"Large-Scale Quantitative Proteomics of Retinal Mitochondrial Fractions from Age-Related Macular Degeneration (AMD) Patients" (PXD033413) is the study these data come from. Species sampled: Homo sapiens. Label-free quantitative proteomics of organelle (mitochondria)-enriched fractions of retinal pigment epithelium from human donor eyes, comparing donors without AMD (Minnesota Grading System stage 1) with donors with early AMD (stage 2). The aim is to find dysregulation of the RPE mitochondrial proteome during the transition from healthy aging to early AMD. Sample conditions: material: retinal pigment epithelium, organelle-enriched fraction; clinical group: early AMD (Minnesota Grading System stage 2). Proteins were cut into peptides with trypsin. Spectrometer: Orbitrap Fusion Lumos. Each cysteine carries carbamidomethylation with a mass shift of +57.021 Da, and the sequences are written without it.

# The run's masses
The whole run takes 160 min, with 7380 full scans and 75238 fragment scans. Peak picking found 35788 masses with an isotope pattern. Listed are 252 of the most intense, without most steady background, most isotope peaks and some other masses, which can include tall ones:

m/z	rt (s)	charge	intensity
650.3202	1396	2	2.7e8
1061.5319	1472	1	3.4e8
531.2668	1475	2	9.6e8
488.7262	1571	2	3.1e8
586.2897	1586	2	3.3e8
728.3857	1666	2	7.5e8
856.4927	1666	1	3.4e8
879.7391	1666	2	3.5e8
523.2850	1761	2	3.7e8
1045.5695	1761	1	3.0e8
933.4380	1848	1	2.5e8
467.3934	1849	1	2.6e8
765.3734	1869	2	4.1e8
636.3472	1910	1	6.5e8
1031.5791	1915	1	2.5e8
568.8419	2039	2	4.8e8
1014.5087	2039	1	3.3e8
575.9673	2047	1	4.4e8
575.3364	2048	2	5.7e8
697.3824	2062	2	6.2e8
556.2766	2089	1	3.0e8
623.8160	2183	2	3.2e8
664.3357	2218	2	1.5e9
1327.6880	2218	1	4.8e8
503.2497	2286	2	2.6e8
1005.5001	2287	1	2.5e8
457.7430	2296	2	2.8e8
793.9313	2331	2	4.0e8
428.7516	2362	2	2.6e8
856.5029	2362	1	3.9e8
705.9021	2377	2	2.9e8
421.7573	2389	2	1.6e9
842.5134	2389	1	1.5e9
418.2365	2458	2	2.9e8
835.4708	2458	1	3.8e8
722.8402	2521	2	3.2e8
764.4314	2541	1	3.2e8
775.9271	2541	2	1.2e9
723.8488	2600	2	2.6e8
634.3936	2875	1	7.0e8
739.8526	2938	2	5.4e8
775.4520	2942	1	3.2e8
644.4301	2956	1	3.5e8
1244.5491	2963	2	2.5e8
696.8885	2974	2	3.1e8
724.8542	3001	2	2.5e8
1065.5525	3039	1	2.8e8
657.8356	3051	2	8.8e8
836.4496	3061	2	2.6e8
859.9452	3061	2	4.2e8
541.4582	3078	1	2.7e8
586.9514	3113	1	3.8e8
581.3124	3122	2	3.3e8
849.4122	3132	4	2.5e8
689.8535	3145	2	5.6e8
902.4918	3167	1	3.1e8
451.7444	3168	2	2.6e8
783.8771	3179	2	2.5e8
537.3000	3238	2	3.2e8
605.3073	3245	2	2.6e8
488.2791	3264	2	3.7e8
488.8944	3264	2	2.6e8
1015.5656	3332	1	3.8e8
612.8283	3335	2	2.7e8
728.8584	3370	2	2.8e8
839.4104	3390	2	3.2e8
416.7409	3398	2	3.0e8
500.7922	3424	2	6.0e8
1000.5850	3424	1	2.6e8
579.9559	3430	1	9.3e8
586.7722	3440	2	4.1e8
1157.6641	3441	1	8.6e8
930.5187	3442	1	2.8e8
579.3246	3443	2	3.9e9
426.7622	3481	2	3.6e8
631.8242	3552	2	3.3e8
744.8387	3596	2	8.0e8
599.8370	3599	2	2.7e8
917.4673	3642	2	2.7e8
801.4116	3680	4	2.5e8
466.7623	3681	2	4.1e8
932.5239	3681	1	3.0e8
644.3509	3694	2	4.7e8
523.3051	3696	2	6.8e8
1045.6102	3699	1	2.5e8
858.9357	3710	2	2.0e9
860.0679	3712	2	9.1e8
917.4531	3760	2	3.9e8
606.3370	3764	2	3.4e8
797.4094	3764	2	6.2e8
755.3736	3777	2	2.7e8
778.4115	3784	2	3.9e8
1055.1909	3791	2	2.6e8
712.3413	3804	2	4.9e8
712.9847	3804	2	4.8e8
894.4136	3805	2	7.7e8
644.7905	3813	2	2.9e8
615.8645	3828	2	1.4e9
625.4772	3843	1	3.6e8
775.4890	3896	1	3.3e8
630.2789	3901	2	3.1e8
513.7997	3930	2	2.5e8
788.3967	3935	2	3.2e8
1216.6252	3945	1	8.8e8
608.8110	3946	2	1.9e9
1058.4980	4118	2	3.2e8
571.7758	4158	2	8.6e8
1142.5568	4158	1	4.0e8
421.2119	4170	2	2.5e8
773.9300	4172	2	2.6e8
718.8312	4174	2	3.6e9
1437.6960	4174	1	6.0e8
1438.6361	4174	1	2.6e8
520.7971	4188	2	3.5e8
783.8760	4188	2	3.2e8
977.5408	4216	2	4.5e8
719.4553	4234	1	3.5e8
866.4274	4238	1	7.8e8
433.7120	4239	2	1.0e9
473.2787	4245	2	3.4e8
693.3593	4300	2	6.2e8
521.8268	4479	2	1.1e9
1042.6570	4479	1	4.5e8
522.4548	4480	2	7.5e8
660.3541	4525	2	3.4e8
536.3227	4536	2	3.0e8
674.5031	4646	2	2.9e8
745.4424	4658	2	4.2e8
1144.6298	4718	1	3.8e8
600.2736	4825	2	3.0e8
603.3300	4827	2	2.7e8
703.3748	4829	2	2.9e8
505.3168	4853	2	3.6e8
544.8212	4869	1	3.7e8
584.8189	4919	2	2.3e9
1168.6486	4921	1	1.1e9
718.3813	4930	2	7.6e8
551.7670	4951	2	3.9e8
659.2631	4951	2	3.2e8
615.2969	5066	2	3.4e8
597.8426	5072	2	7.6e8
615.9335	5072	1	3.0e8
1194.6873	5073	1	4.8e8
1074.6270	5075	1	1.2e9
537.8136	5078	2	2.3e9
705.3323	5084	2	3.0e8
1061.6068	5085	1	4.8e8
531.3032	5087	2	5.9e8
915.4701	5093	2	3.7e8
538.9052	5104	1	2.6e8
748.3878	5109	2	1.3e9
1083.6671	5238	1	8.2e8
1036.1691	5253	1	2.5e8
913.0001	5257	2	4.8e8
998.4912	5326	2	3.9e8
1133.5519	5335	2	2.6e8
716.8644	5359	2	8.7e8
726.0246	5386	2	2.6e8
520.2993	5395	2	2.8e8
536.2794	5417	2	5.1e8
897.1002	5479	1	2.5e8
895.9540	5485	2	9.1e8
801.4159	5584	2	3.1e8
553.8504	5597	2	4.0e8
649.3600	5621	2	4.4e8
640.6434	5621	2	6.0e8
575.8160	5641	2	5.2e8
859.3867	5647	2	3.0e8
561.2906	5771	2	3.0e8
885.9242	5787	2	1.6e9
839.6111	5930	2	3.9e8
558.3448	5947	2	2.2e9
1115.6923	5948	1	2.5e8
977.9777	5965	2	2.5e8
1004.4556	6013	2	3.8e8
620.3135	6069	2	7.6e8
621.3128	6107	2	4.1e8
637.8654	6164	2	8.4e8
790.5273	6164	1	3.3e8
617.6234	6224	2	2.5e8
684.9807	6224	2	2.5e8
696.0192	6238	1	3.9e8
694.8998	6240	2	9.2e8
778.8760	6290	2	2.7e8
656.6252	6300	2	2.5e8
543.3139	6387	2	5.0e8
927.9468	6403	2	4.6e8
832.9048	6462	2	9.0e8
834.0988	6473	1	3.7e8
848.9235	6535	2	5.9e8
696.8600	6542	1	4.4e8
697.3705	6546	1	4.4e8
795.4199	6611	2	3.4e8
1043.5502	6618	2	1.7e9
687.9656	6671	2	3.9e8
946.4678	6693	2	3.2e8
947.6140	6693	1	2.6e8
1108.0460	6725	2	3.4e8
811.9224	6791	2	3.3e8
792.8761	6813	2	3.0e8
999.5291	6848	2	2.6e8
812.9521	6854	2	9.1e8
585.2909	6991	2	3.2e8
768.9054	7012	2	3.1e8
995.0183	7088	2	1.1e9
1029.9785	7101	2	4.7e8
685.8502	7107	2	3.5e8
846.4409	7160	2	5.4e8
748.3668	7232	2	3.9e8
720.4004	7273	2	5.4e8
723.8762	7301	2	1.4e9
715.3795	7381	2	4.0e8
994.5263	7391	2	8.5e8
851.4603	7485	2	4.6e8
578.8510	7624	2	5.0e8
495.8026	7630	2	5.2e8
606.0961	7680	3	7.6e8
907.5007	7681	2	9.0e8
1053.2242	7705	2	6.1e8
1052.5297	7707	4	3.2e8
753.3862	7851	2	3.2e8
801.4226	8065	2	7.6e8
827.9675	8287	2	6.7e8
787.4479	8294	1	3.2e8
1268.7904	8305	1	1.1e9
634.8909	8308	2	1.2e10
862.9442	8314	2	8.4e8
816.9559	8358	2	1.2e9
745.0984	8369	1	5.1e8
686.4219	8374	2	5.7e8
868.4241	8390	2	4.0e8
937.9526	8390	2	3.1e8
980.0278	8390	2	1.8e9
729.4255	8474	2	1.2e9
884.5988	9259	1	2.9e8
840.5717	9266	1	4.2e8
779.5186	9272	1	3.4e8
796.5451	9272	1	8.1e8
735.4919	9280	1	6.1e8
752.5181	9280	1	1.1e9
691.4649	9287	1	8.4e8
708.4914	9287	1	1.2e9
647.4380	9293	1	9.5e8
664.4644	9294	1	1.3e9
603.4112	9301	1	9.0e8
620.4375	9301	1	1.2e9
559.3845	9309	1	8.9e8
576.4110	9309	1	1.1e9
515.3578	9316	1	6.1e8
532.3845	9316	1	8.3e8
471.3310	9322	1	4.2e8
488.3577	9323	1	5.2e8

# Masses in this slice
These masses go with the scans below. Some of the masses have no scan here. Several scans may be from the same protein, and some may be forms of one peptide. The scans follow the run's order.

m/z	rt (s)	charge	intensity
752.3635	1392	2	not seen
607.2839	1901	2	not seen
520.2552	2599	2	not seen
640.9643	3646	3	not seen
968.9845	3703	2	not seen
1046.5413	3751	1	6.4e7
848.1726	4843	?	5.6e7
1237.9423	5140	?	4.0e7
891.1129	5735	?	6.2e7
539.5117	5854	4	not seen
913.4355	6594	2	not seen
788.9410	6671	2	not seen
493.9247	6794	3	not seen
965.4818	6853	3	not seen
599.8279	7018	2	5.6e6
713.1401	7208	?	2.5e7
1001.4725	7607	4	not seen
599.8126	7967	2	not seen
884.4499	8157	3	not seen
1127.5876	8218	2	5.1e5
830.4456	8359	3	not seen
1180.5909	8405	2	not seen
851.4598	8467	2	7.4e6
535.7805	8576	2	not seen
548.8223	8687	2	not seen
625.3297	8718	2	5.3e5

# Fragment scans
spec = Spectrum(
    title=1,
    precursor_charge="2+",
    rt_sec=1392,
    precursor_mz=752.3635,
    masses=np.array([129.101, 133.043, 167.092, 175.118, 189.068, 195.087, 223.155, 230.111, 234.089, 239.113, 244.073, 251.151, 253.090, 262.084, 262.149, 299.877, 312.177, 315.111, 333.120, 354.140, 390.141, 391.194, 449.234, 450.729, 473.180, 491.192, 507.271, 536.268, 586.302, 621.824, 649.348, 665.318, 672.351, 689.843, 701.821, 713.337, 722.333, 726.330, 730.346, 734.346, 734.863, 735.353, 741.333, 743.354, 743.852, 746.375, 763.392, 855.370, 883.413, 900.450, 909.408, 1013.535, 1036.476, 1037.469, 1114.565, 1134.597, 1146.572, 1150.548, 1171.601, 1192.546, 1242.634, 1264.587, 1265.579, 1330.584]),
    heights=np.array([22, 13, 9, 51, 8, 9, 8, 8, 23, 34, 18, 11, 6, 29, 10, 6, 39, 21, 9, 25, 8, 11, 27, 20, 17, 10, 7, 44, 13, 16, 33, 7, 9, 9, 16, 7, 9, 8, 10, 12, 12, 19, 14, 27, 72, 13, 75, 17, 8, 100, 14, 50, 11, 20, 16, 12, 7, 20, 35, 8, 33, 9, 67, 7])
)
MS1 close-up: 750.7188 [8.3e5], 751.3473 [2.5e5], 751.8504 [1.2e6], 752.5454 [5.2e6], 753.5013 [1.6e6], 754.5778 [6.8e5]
First choice: CTAGTLHNLSHHR (very high, 99%)
Fragment ions: 175.118: y1, 312.177: y2, 449.234: y3, 536.268: y4, 649.348: y5, 763.392: y6, 900.450: y7, 450.729: y7^2+, 1013.535: y8, 507.271: y8^2+, 1171.601: y10, 586.302: y10^2+, 1242.634: y11, 621.824: y11^2+, 672.351: y12^2+, 262.084: b2, 333.120: b3, 390.141: b4, 491.192: b5, 741.333: b7, 855.370: b8, 1192.546: b11, 746.375: y6-NH3, 883.413: y7-NH3, 244.073: b2-H2O, 315.111: b3-H2O, 473.180: b5-H2O, 1037.469: b10-H2O, 133.043: a1, 234.089: a2, 713.337: a7, 743.354: prec-H2O^2+, 743.852: prec-NH3^2+, 223.155: internal LH-CO, 230.111: internal TAG, 251.151: internal LH

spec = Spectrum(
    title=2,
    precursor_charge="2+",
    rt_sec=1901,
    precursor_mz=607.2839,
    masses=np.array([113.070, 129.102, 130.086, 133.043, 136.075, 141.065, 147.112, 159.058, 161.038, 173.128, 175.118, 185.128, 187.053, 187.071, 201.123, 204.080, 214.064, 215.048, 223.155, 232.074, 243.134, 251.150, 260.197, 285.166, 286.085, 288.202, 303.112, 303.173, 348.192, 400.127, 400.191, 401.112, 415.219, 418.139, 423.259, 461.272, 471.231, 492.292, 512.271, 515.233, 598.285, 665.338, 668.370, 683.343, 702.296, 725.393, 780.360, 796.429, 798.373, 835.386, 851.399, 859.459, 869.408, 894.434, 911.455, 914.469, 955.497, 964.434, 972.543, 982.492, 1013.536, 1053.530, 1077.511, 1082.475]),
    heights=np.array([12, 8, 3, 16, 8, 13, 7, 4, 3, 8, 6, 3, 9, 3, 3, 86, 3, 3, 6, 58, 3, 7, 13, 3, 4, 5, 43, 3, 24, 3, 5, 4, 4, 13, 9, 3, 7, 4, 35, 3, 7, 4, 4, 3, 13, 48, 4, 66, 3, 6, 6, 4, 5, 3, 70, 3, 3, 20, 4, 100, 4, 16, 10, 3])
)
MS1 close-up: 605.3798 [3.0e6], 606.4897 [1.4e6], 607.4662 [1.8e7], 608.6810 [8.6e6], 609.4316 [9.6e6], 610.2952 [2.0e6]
First choice: CAADAGRPPGEL (very high, 99%)
Fragment ions: 415.219: y4, 512.271: y5, 668.370: y6, 725.393: y7, 796.429: y8, 911.455: y9, 982.492: y10, 1053.530: y11, 232.074: b2, 303.112: b3, 418.139: b4, 702.296: b7, 1082.475: b11, 243.134: y2-H2O, 894.434: y9-NH3, 214.064: b2-H2O, 400.127: b4-H2O, 133.043: a1, 204.080: a2, 598.285: prec-H2O^2+, 187.071: internal AD, 285.166: internal AGR, 400.191: internal DAGR

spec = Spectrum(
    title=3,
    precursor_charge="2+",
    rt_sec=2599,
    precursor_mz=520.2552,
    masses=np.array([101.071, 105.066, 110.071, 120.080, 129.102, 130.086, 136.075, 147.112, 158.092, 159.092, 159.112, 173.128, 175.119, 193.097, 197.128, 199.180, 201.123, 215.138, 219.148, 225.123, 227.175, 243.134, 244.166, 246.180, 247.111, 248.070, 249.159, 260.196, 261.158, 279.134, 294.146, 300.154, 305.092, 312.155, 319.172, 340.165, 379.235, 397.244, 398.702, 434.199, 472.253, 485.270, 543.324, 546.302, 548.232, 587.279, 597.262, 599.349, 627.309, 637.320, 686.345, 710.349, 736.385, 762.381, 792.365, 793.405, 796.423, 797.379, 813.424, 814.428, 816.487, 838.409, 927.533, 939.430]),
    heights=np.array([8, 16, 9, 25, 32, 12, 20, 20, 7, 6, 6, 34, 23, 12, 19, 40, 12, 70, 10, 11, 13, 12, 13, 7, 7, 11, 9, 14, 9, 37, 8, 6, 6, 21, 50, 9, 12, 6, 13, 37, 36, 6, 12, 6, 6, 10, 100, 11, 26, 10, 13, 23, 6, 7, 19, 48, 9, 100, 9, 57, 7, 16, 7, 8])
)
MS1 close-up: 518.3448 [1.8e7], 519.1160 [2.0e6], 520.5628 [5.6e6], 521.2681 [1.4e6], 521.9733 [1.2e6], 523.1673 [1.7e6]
First choice: ELSLYDGSR (very high, 99%)
Fragment ions: 175.119: y1, 319.172: y3, 434.199: y4, 597.262: y5, 710.349: y6, 797.379: y7, 243.134: b2, 158.092: y1-NH3, 225.123: b2-H2O, 312.155: b3-H2O, 215.138: a2, 136.075: Imm-Y

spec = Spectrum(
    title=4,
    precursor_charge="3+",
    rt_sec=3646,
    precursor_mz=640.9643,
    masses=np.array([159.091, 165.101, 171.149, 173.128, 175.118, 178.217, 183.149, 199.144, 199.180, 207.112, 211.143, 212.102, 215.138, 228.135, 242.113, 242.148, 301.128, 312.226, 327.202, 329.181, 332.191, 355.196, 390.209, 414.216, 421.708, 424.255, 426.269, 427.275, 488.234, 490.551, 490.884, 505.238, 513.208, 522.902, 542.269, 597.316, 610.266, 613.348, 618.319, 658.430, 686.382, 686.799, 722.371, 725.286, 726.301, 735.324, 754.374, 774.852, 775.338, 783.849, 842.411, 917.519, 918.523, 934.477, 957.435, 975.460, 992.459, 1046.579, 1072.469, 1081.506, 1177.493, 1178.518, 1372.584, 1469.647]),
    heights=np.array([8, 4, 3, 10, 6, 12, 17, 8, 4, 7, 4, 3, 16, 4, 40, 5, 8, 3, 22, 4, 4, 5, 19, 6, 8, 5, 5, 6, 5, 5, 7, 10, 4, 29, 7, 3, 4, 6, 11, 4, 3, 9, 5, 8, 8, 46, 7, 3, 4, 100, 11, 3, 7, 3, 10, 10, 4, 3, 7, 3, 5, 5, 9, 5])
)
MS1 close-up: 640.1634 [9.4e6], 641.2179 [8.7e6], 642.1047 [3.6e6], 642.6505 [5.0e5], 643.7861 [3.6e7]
First choice: SGPLPPGGWDDSHLDSAGR (very high, 99%)
Fragment ions: 175.118: y1, 390.209: y4, 505.238: y5, 618.319: y6, 842.411: y8, 421.708: y8^2+, 957.435: y9, 1072.469: y10, 1372.584: y13, 686.799: y13^2+, 1469.647: y14, 735.324: y14^2+, 783.849: y15^2+, 242.113: b3, 355.196: b4, 775.338: y15-NH3^2+, 327.202: a4, 183.149: internal PL-CO, 211.143: internal PL, 212.102: internal PGG, 301.128: internal GGW, 513.208: internal PGGWD, 159.091: Imm-W

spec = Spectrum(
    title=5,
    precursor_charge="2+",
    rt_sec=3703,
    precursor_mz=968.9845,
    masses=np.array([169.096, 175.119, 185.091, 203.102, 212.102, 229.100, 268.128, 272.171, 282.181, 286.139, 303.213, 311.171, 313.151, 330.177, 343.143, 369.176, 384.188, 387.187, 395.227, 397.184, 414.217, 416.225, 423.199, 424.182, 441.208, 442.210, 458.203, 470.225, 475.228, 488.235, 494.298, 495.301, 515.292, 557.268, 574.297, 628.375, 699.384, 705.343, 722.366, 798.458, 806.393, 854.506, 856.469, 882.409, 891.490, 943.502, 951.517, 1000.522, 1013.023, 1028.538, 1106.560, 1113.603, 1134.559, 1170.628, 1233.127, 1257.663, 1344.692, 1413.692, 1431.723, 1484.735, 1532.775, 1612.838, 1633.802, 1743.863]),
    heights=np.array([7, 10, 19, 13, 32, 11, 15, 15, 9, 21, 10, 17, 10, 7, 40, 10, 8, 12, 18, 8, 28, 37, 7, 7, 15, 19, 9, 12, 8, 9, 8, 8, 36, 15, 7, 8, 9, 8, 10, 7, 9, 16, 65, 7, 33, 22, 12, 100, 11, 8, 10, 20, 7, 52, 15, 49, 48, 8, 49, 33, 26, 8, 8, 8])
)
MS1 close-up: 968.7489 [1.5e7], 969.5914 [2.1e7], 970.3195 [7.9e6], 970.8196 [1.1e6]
First choice: TTTTTSSSGLGSPMIVGSPR (very high, 99%)
Fragment ions: 175.119: y1, 272.171: y2, 416.225: y4, 515.292: y5, 628.375: y6, 856.469: y8, 943.502: y9, 1000.522: y10, 1113.603: y11, 1170.628: y12, 1257.663: y13, 1344.692: y14, 1431.723: y15, 1532.775: y16, 203.102: b2, 185.091: b2-H2O, 286.139: b3-H2O, 387.187: b4-H2O, 488.235: b5-H2O, 229.100: internal PM

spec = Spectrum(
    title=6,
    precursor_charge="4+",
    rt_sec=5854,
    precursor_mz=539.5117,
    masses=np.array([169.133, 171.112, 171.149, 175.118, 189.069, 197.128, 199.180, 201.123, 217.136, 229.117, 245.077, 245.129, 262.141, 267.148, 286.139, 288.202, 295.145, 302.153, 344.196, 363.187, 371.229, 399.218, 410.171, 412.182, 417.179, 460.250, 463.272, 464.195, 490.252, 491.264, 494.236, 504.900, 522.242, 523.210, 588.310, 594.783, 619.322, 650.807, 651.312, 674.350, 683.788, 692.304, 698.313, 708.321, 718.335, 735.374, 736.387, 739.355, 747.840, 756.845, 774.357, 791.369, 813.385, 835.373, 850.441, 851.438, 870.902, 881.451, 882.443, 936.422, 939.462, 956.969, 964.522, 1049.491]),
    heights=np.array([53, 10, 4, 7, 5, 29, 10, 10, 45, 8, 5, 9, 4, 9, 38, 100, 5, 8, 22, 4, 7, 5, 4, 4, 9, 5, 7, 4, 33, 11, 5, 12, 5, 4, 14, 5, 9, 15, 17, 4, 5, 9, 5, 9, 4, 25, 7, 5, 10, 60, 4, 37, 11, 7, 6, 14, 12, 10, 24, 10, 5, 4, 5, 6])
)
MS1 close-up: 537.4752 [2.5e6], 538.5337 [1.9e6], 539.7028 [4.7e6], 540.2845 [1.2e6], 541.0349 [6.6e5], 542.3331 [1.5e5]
First choice: IMGLDLPDGGHLTHGFMTDK (very high, 99%)
Fragment ions: 262.141: y2, 363.187: y3, 698.313: y6, 835.373: y7, 936.422: y8, 1049.491: y9, 650.807: y12^2+, 708.321: y13^2+, 756.845: y14^2+, 504.900: y14^3+, 813.385: y15^2+, 870.902: y16^2+, 245.129: b2, 302.153: b3, 747.840: y14-H2O^2+, 217.136: a2, 286.139: internal GLD, 417.179: internal MGLD, 651.312: y12^2+ isotope

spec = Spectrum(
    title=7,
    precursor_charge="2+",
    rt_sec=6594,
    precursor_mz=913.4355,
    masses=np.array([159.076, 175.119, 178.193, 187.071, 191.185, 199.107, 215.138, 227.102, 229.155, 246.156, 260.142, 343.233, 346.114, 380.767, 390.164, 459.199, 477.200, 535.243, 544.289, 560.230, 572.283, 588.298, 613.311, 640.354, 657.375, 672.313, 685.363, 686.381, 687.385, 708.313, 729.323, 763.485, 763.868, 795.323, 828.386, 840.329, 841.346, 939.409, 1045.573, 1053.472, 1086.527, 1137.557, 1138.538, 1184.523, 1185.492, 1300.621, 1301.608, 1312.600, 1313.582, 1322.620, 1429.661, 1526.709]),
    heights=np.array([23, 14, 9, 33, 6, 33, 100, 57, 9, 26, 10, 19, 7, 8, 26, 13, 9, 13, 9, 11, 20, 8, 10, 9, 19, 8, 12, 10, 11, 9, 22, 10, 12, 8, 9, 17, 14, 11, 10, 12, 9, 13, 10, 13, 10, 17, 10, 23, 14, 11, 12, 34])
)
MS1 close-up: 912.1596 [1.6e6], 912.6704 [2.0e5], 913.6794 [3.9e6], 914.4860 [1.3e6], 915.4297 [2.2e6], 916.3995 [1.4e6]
First choice: DALPEYSTFDVNMKPV (very high, 99%)
Fragment ions: 215.138: y2, 343.233: y3, 687.385: y6, 1137.557: y10, 1300.621: y11, 1429.661: y12, 1526.709: y13, 763.868: y13^2+, 187.071: b2, 159.076: a2, 390.164: internal PEY, 477.200: internal PEYS

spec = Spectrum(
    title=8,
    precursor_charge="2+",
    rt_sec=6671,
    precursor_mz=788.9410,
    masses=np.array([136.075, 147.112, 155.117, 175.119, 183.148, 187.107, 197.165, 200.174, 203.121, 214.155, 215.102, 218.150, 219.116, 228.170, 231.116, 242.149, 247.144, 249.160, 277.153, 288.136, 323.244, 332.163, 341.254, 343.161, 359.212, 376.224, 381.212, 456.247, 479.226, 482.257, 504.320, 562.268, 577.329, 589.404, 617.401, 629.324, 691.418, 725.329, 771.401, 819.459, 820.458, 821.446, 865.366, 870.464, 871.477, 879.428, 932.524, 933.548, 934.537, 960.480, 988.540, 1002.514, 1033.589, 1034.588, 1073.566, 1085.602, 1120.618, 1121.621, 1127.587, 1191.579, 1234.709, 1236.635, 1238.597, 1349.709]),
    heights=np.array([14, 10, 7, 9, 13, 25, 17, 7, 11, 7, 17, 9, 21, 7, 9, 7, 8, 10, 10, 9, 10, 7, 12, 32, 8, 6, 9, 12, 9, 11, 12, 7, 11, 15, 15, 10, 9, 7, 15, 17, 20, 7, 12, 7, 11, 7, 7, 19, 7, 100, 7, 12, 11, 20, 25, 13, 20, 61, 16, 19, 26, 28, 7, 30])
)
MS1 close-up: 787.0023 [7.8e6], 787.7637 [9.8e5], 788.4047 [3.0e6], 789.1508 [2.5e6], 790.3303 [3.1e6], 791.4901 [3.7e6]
First choice: KVLYLPSFFTYAK (very high, 99%)
Fragment ions: 147.112: y1, 218.150: y2, 381.212: y3, 482.257: y4, 629.324: y5, 960.480: y8, 1073.566: y9, 1236.635: y10, 1349.709: y11, 228.170: b2, 341.254: b3, 504.320: b4, 617.401: b5, 323.244: b3-H2O, 200.174: a2, 589.404: a5, 332.163: internal PSF, 376.224: internal VLY, 479.226: internal PSFF, 136.075: Imm-Y
Likely interfering peptide: DVQLSTIELSITTR (2+), giving 175.119: y1, 215.102: b2, 343.161: b3, 456.247: b4, 577.329: y5, 819.459: y7, 1033.589: y9, 1120.618: y10

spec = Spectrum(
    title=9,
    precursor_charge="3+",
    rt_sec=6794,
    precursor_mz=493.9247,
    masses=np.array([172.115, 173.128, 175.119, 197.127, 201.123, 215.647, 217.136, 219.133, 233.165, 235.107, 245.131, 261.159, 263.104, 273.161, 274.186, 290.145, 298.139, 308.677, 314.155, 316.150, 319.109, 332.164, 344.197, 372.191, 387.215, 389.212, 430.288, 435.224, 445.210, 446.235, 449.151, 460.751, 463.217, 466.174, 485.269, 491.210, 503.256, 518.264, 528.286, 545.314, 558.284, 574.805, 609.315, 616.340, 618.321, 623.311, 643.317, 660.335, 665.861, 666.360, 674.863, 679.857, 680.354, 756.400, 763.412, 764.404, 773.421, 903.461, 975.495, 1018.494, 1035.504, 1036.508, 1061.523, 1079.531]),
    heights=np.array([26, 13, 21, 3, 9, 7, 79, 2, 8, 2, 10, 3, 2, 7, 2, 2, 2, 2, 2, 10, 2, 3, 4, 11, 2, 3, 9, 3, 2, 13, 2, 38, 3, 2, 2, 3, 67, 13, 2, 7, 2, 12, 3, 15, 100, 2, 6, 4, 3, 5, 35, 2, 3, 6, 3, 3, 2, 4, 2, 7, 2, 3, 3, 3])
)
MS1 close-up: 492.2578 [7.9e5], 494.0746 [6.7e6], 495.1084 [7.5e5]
First choice: MLSLDFLDDVRR (very high, 99%)
Fragment ions: 175.119: y1, 430.288: y3, 215.647: y3^2+, 545.314: y4, 273.161: y4^2+, 660.335: y5, 773.421: y6, 387.215: y6^2+, 460.751: y7^2+, 518.264: y8^2+, 574.805: y9^2+, 618.321: y10^2+, 674.863: y11^2+, 245.131: b2, 332.164: b3, 528.286: y4-NH3, 643.317: y5-NH3, 756.400: y6-NH3, 903.461: y7-NH3, 1018.494: y8-NH3, 609.315: y10-H2O^2+, 665.861: y11-H2O^2+, 314.155: b3-H2O, 217.136: a2, 173.128: internal LS-CO, 201.123: internal LS, 233.165: internal FL-CO, 235.107: internal DF-CO, 261.159: internal FL, 263.104: internal DF, 298.139: internal SLD-H2O, 316.150: internal SLD, 463.217: internal SLDF, 491.210: internal DFLD

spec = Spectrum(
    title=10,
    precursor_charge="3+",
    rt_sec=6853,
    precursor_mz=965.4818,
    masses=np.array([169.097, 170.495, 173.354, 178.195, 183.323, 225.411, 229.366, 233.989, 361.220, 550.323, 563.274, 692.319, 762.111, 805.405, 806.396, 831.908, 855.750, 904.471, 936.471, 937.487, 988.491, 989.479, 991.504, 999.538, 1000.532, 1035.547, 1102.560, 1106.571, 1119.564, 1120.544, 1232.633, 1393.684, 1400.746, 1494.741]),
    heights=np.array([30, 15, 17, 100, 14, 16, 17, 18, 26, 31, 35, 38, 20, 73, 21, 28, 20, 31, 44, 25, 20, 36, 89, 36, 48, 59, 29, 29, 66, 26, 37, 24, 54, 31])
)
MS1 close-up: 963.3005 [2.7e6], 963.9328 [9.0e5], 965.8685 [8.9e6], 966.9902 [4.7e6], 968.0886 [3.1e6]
First choice: SLLHVEQEVAGDDTPALQSVLESDSVR (very high, 99%)
Fragment ions: 361.220: y3, 563.274: y5, 692.319: y6, 805.405: y7, 904.471: y8, 991.504: y9, 1119.564: y10, 1232.633: y11, 1400.746: y13, 936.471: b8, 1035.547: b9, 1106.571: b10, 1393.684: b13, 831.908: b16^2+, 169.097: internal PA

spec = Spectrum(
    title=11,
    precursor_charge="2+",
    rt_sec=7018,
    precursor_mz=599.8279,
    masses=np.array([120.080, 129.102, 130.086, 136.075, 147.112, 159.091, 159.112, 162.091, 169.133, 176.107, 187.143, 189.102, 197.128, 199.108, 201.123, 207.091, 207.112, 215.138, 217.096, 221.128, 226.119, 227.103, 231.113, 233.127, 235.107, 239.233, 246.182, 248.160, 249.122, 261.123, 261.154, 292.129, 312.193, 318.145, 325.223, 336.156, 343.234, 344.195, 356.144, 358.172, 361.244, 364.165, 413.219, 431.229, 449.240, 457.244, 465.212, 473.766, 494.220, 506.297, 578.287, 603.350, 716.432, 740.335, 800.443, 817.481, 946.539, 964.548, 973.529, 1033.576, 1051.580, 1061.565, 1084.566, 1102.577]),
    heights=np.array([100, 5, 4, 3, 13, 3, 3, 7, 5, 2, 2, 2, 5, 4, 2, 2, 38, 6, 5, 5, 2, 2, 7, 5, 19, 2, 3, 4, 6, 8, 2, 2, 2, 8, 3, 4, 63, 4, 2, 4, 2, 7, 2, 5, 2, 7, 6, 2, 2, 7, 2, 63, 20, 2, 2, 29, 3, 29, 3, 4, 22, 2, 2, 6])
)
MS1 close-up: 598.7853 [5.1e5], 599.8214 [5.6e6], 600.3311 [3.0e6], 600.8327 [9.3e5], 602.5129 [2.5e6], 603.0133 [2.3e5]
First choice: FSFTLPYPVK (very high, 99%)
Fragment ions: 147.112: y1, 246.182: y2, 343.234: y3, 506.297: y4, 603.350: y5, 716.432: y6, 817.481: y7, 964.548: y8, 1051.580: y9, 235.107: b2, 129.102: y1-H2O, 130.086: y1-NH3, 325.223: y3-H2O, 946.539: y8-H2O, 1033.576: y9-H2O, 217.096: b2-H2O, 364.165: b3-H2O, 465.212: b4-H2O, 207.112: a2, 169.133: internal PV-CO, 187.143: internal TL-CO, 197.128: internal PV, 215.138: internal TL, 221.128: internal FT-CO, 231.113: internal FT-H2O, 233.127: internal PY-CO, 249.122: internal FT, 261.123: internal PY, 312.193: internal TLP, 318.145: internal SFT-H2O, 336.156: internal SFT, 449.240: internal SFTL, 457.244: internal PYPV, 120.080: Imm-F, 136.075: Imm-Y

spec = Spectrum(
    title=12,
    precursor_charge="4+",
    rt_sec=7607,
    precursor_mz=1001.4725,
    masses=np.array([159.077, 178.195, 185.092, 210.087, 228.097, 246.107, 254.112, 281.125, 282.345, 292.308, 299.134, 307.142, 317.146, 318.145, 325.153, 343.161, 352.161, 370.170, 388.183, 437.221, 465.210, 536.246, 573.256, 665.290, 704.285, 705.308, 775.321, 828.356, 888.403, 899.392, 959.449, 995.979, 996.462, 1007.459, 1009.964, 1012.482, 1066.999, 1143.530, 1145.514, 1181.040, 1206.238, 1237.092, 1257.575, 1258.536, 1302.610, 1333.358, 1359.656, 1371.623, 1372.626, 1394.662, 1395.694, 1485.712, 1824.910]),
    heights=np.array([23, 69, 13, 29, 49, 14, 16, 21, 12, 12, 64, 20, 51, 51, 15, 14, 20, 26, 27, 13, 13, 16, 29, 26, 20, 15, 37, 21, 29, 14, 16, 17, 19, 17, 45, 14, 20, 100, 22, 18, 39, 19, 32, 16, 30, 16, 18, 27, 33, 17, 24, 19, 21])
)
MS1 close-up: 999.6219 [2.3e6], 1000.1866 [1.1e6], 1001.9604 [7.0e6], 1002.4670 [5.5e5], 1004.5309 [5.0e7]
First choice: ASSAAPGYFAEYALGNDLHQDGGLLLNNPSALAMHECK (high, 90%)
Fragment ions: 307.142: y2, 573.256: y4, 704.285: y5, 775.321: y6, 888.403: y7, 959.449: y8, 1143.530: y10, 1257.575: y11, 1371.623: y12, 1824.910: y17, 1302.610: y24^2+, 1394.662: y26^2+, 159.077: b2, 246.107: b3, 317.146: b4, 388.183: b5, 705.308: b8, 210.087: y3-NH3^2+, 228.097: b3-H2O, 299.134: b4-H2O, 370.170: b5-H2O, 185.092: internal PS, 318.145: internal PGY, 343.161: internal NDL, 465.210: internal PGYF, 665.290: internal PGYFAE, 1372.626: y12 isotope

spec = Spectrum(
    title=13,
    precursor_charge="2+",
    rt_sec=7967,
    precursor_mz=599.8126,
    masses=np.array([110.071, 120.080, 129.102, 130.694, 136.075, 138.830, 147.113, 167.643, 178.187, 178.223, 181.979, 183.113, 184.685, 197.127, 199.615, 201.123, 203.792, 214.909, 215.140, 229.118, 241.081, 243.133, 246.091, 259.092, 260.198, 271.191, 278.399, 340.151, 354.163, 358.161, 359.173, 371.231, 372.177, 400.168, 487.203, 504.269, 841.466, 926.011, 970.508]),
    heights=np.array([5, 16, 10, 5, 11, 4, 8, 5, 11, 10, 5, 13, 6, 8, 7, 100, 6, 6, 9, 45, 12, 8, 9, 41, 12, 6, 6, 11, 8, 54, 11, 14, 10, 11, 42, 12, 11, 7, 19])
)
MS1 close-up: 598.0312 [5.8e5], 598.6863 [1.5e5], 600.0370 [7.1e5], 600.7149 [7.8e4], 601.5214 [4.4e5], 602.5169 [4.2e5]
First choice: DIEEIID[Dehydrated]ELK (low, 40%); alternatively DIEEIIDE[Dehydrated]LK (very low, 20%); alternatively DIEE[Dehydrated]IIDELK (very low, 20%); alternatively something unlisted (very low, 20%)
The peaks do not settle the modification site.
Fragment ions for the leading candidate: 147.113: y1, 260.198: y2, 841.466: y7, 970.508: y8, 229.118: b2, 358.161: b3, 487.203: b4, 129.102: y1-H2O, 371.231: y3-H2O, 340.151: b3-H2O, 201.123: a2, 215.140: internal IE-CO, 241.081: internal EE-H2O, 243.133: internal IE, 259.092: internal EE, 354.163: internal IEE-H2O, 372.177: internal IEE

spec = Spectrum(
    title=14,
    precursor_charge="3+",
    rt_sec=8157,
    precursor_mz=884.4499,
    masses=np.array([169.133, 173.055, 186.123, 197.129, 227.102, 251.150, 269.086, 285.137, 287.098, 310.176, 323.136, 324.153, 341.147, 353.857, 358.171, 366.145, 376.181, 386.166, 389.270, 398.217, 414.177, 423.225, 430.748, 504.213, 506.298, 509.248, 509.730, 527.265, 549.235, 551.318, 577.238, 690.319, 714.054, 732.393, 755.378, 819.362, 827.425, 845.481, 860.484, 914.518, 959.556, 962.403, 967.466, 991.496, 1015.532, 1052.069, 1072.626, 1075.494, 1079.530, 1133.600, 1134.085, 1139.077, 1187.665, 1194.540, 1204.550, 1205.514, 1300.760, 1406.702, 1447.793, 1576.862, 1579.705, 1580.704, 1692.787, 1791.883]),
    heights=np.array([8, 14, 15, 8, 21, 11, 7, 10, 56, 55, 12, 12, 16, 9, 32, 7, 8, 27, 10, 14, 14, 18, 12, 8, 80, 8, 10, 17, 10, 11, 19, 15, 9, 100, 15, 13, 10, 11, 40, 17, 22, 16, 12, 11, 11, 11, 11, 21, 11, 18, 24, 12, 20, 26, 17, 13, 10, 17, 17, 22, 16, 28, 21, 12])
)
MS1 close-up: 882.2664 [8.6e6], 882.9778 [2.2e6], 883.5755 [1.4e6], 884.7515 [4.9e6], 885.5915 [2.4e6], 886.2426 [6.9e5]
First choice: GDNVYEFHLEFLDLVKPEPVYK (very high, 99%)
Fragment ions: 310.176: y2, 506.298: y4, 732.393: y6, 860.484: y7, 430.748: y7^2+, 959.556: y8, 1072.626: y9, 1187.665: y10, 1300.760: y11, 1447.793: y12, 1576.862: y13, 845.481: y14^2+, 1052.069: y17^2+, 1133.600: y18^2+, 173.055: b2, 287.098: b3, 386.166: b4, 549.235: b5, 962.403: b8, 1075.494: b9, 1204.550: b10, 1579.705: b13, 1692.787: b14, 1791.883: b15, 269.086: b3-H2O, 358.171: a4, 169.133: internal PV-CO, 197.129: internal PV, 227.102: internal PE, 251.150: internal HL, 285.137: internal FH, 324.153: internal PEP, 398.217: internal FHL, 414.177: internal EFH, 423.225: internal PEPV, 527.265: internal EFHL, 577.238: internal YEFH, 1580.704: b13 isotope

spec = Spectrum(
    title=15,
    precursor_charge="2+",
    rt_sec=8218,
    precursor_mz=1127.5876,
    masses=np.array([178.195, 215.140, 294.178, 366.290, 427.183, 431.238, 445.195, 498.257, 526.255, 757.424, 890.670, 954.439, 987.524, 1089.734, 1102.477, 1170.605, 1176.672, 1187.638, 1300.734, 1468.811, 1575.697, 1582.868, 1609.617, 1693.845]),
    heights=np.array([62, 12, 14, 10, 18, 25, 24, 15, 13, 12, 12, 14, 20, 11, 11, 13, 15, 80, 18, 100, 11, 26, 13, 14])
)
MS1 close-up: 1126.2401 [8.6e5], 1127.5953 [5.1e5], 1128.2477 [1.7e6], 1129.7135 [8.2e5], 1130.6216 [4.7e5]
First choice: ELSDVQNPAISITENVLHFK (high, 90%)
Fragment ions: 294.178: y2, 431.238: y3, 757.424: y6, 987.524: y8, 1187.638: y10, 1300.734: y11, 1468.811: y13, 1582.868: y14, 445.195: b4, 954.439: b9, 1170.605: y10-NH3, 427.183: b4-H2O, 526.255: b5-H2O, 1693.845: b16-NH3, 215.140: a2

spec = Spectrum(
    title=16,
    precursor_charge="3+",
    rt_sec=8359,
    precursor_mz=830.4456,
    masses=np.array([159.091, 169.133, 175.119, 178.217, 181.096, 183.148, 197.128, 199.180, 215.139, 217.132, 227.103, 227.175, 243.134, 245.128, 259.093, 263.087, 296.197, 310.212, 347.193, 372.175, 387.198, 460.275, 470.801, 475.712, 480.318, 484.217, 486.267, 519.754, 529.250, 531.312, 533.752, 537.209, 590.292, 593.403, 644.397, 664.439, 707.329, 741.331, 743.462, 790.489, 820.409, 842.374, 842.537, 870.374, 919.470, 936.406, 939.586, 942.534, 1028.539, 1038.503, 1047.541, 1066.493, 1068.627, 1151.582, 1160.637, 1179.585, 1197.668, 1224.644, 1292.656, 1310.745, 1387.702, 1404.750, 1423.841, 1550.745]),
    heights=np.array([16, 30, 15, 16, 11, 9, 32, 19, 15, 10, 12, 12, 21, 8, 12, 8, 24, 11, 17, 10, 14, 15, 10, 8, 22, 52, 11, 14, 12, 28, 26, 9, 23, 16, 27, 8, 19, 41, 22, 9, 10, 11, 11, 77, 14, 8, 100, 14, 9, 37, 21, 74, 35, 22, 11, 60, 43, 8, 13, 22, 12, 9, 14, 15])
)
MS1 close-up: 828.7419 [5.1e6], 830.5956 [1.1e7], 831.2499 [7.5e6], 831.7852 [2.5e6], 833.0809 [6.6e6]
First choice: AWRDPDEPVLLEEPVVLALAEK (very high, 99%)
Fragment ions: 347.193: y3, 460.275: y4, 531.312: y5, 644.397: y6, 743.462: y7, 842.537: y8, 939.586: y9, 1068.627: y10, 1197.668: y11, 1310.745: y12, 1423.841: y13, 529.250: b4, 741.331: b6, 870.374: b7, 484.217: b8^2+, 1066.493: b9, 533.752: b9^2+, 1179.585: b10, 590.292: b10^2+, 1292.656: b11, 1550.745: b13, 842.374: a7, 1038.503: a9, 1151.582: a10, 169.133: internal PV-CO, 197.128: internal PV, 199.180: internal LL-CO, 215.139: internal LE-CO, 227.103: internal EP, 227.175: internal LL, 243.134: internal LE, 259.093: internal EE, 296.197: internal PVV, 310.212: internal PVL, 372.175: internal LEE, 480.318: internal PVVLA, 593.403: internal PVVLAL, 159.091: Imm-W

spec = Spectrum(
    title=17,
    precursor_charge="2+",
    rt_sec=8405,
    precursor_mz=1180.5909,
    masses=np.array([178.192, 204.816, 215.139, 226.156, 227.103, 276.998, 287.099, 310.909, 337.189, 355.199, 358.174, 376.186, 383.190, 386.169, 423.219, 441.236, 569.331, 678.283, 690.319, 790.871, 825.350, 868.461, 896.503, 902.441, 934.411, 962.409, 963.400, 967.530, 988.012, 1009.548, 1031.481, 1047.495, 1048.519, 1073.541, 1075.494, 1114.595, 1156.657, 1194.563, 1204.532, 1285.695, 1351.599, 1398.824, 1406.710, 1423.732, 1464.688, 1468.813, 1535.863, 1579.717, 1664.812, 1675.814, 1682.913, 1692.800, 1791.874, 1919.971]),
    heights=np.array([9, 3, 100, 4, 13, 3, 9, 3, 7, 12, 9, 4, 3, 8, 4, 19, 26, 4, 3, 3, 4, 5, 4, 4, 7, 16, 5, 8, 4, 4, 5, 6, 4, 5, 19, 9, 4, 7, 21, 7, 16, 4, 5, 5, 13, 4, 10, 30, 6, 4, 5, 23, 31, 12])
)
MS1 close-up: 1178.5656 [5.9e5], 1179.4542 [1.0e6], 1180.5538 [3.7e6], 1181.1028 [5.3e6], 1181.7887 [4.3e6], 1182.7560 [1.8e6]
Compared with scan 14, this peptide measures about 291.16 Da lighter. Recurring here: that scan's b3, b4, b8, b9, b10, b13, b14 and b15. Shifted by that mass: scan 14's y4 to 215.139 (y2 here), y6 to 441.236 (y4 here), y7 to 569.331 (y5 here), y10 to 896.503 (y8 here), y12 to 1156.657 (y10 here).
First choice: GDNVYEFHLEFLDLVKPEPV (very high, 99%)
Fragment ions: 215.139: y2, 441.236: y4, 569.331: y5, 896.503: y8, 1156.657: y10, 1285.695: y11, 1535.863: y13, 1682.913: y14, 988.012: y16^2+, 287.099: b3, 386.169: b4, 678.283: b6, 825.350: b7, 962.409: b8, 1075.494: b9, 1204.532: b10, 1351.599: b11, 1464.688: b12, 1579.717: b13, 1692.800: b14, 1791.874: b15, 1919.971: b16, 1073.541: b18^2+, 423.219: y4-H2O, 358.174: a4, 934.411: a8, 1047.495: a9, 1664.812: a14, 226.156: internal KP, 227.103: internal PE, 337.189: internal KPE-H2O, 355.199: internal KPE, 376.186: internal FLD

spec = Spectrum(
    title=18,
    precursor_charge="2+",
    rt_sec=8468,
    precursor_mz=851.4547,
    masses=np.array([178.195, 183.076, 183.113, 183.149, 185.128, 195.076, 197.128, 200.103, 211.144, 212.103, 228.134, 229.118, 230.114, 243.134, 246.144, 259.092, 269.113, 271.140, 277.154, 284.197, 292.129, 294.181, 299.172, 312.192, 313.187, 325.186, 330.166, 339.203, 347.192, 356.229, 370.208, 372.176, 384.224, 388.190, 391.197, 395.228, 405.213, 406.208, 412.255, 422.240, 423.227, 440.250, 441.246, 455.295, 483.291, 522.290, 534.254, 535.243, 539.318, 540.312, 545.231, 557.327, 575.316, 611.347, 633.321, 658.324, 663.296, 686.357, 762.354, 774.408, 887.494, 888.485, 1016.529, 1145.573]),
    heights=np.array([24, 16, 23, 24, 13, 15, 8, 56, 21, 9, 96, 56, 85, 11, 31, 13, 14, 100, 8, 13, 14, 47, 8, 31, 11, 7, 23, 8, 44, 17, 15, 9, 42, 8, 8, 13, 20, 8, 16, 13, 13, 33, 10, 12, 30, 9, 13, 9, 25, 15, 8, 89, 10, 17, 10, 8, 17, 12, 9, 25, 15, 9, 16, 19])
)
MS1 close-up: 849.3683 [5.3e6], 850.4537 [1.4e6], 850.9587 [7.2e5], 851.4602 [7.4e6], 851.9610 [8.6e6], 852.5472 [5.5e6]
First choice: AQALVQYLEEPLTQV (very high, 99%)
Fragment ions: 246.144: y2, 347.192: y3, 557.327: y5, 200.103: b2, 271.140: b3, 384.224: b4, 483.291: b5, 611.347: b6, 774.408: b7, 887.494: b8, 1016.529: b9, 1145.573: b10, 228.134: y2-H2O, 229.118: y2-NH3, 330.166: y3-NH3, 539.318: y5-H2O, 183.076: b2-NH3, 356.229: a4, 455.295: a5, 183.149: internal PL-CO, 185.128: internal AL, 211.144: internal PL, 212.103: internal TQ-H2O, 230.114: internal TQ, 243.134: internal LE, 259.092: internal EE, 277.154: internal YL, 284.197: internal ALV, 292.129: internal QY, 294.181: internal PLT-H2O, 312.192: internal PLT, 313.187: internal QAL, 372.176: internal LEE, 391.197: internal VQY, 405.213: internal QYL, 412.255: internal QALV, 440.250: internal PLTQ, 534.254: internal QYLE

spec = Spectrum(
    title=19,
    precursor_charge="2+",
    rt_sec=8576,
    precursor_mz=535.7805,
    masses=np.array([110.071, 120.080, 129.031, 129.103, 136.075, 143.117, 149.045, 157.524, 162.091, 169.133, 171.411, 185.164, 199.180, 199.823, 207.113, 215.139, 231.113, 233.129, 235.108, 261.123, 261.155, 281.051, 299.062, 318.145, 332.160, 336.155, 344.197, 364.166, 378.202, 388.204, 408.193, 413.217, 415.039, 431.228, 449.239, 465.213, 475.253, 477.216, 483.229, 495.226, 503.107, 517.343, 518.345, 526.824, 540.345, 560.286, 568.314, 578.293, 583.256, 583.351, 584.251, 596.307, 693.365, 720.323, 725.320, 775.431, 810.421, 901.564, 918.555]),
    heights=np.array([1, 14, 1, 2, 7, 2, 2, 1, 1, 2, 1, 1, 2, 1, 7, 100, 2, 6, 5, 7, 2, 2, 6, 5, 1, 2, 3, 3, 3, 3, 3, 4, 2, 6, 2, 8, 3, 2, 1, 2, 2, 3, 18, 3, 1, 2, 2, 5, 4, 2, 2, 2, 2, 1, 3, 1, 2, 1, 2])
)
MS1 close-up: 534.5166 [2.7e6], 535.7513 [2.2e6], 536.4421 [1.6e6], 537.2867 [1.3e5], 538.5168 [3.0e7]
Compared with scan 11, this peptide measures about 128.09 Da lighter. The peaks in common include that scan's b2. Shifted by that mass: that scan's y3 to 215.139 (y2 here), y4 to 378.202 (y3 here), y5 to 475.253 (y4 here).
First choice: FSFTLPYPV (very high, 98%)
Fragment ions: 215.139: y2, 378.202: y3, 475.253: y4, 235.108: b2, 483.229: b4, 596.307: b5, 693.365: b6, 364.166: b3-H2O, 465.213: b4-H2O, 578.293: b5-H2O, 207.113: a2, 568.314: a5, 233.129: internal PY-CO, 261.123: internal PY, 318.145: internal SFT-H2O, 336.155: internal SFT, 449.239: internal SFTL, 120.080: Imm-F, 136.075: Imm-Y

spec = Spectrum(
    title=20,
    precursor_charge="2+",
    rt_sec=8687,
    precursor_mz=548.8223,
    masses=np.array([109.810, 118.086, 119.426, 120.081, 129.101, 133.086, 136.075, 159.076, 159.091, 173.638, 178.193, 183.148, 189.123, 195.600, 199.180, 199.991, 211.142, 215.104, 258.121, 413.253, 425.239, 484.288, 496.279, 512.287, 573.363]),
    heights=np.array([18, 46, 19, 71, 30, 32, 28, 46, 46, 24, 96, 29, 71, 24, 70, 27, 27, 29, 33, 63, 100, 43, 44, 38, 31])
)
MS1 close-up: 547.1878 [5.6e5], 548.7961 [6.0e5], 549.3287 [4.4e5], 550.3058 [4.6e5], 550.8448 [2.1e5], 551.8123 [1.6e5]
First choice: LLWAPLVDAV (moderate, 75%); alternatively something unlisted (very low, 25%)
Fragment ions: 118.086: y1, 189.123: y2, 413.253: b3, 484.288: b4, 199.180: a2, 425.239: internal PLVD, 496.279: internal PLVDA, 159.091: Imm-W

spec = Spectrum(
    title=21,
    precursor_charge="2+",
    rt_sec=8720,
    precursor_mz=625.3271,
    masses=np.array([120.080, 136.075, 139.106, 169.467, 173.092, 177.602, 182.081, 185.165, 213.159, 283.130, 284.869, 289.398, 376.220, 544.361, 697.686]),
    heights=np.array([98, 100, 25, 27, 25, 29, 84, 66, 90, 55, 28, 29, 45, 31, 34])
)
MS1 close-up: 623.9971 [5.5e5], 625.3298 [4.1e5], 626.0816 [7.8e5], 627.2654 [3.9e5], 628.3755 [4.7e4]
First choice: VLYLPSFFTY (moderate, 80%); alternatively something unlisted (very low, 20%)
Fragment ions: 182.081: y1, 283.130: y2, 213.159: b2, 376.220: b3, 185.165: a2, 120.080: Imm-F, 136.075: Imm-Y

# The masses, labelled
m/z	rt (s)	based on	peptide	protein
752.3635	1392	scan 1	CTAGTLHNLSHHR	CTNNB1
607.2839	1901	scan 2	CAADAGRPPGEL	SUMF2
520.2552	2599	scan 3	ELSLYDGSR	VWA8
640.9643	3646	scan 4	SGPLPPGGWDDSHLDSAGR	SLC33A1
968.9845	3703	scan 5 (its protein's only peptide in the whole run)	TTTTTSSSGLGSPMIVGSPR	MYADM (rests on one peptide)
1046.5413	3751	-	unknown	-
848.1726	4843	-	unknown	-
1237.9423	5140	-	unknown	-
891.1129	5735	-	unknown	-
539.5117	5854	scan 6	IMGLDLPDGGHLTHGFMTDK	SHMT1
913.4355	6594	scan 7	DALPEYSTFDVNMKPV	MRPL19
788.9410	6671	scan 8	KVLYLPSFFTYAK	MTCH1
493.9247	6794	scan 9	MLSLDFLDDVRR	SEC11A
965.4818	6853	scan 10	SLLHVEQEVAGDDTPALQSVLESDSVR	ABCF3
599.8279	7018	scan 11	FSFTLPYPVK	HACD3
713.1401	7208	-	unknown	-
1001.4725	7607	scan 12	ASSAAPGYFAEYALGNDLHQDGGLLLNNPSALAMHECK	PNPLA8
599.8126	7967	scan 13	DIEEIID[Dehydrated]ELK (only a guess)	NDUFV2, if the peptide is right
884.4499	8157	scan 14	GDNVYEFHLEFLDLVKPEPVYK	HACD3
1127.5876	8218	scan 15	ELSDVQNPAISITENVLHFK	HACD3
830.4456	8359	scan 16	AWRDPDEPVLLEEPVVLALAEK	AKR1A1
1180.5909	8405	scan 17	GDNVYEFHLEFLDLVKPEPV	HACD3
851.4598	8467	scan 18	AQALVQYLEEPLTQV	LAMTOR2
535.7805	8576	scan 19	FSFTLPYPV	HACD3
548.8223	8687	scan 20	LLWAPLVDAV (uncertain)	SLC33A1, if the peptide is right
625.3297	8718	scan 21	VLYLPSFFTY (uncertain)	MTCH1, if the peptide is right

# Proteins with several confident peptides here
- Scans 11, 14, 15, 17 and 19: 5 peptides of Very-long-chain (3R)-3-hydroxyacyl-CoA dehydratase 3 (HACD3, Q9P035). These scans cover residues 24-43, 51-72 and 310-319 of its 362 residues.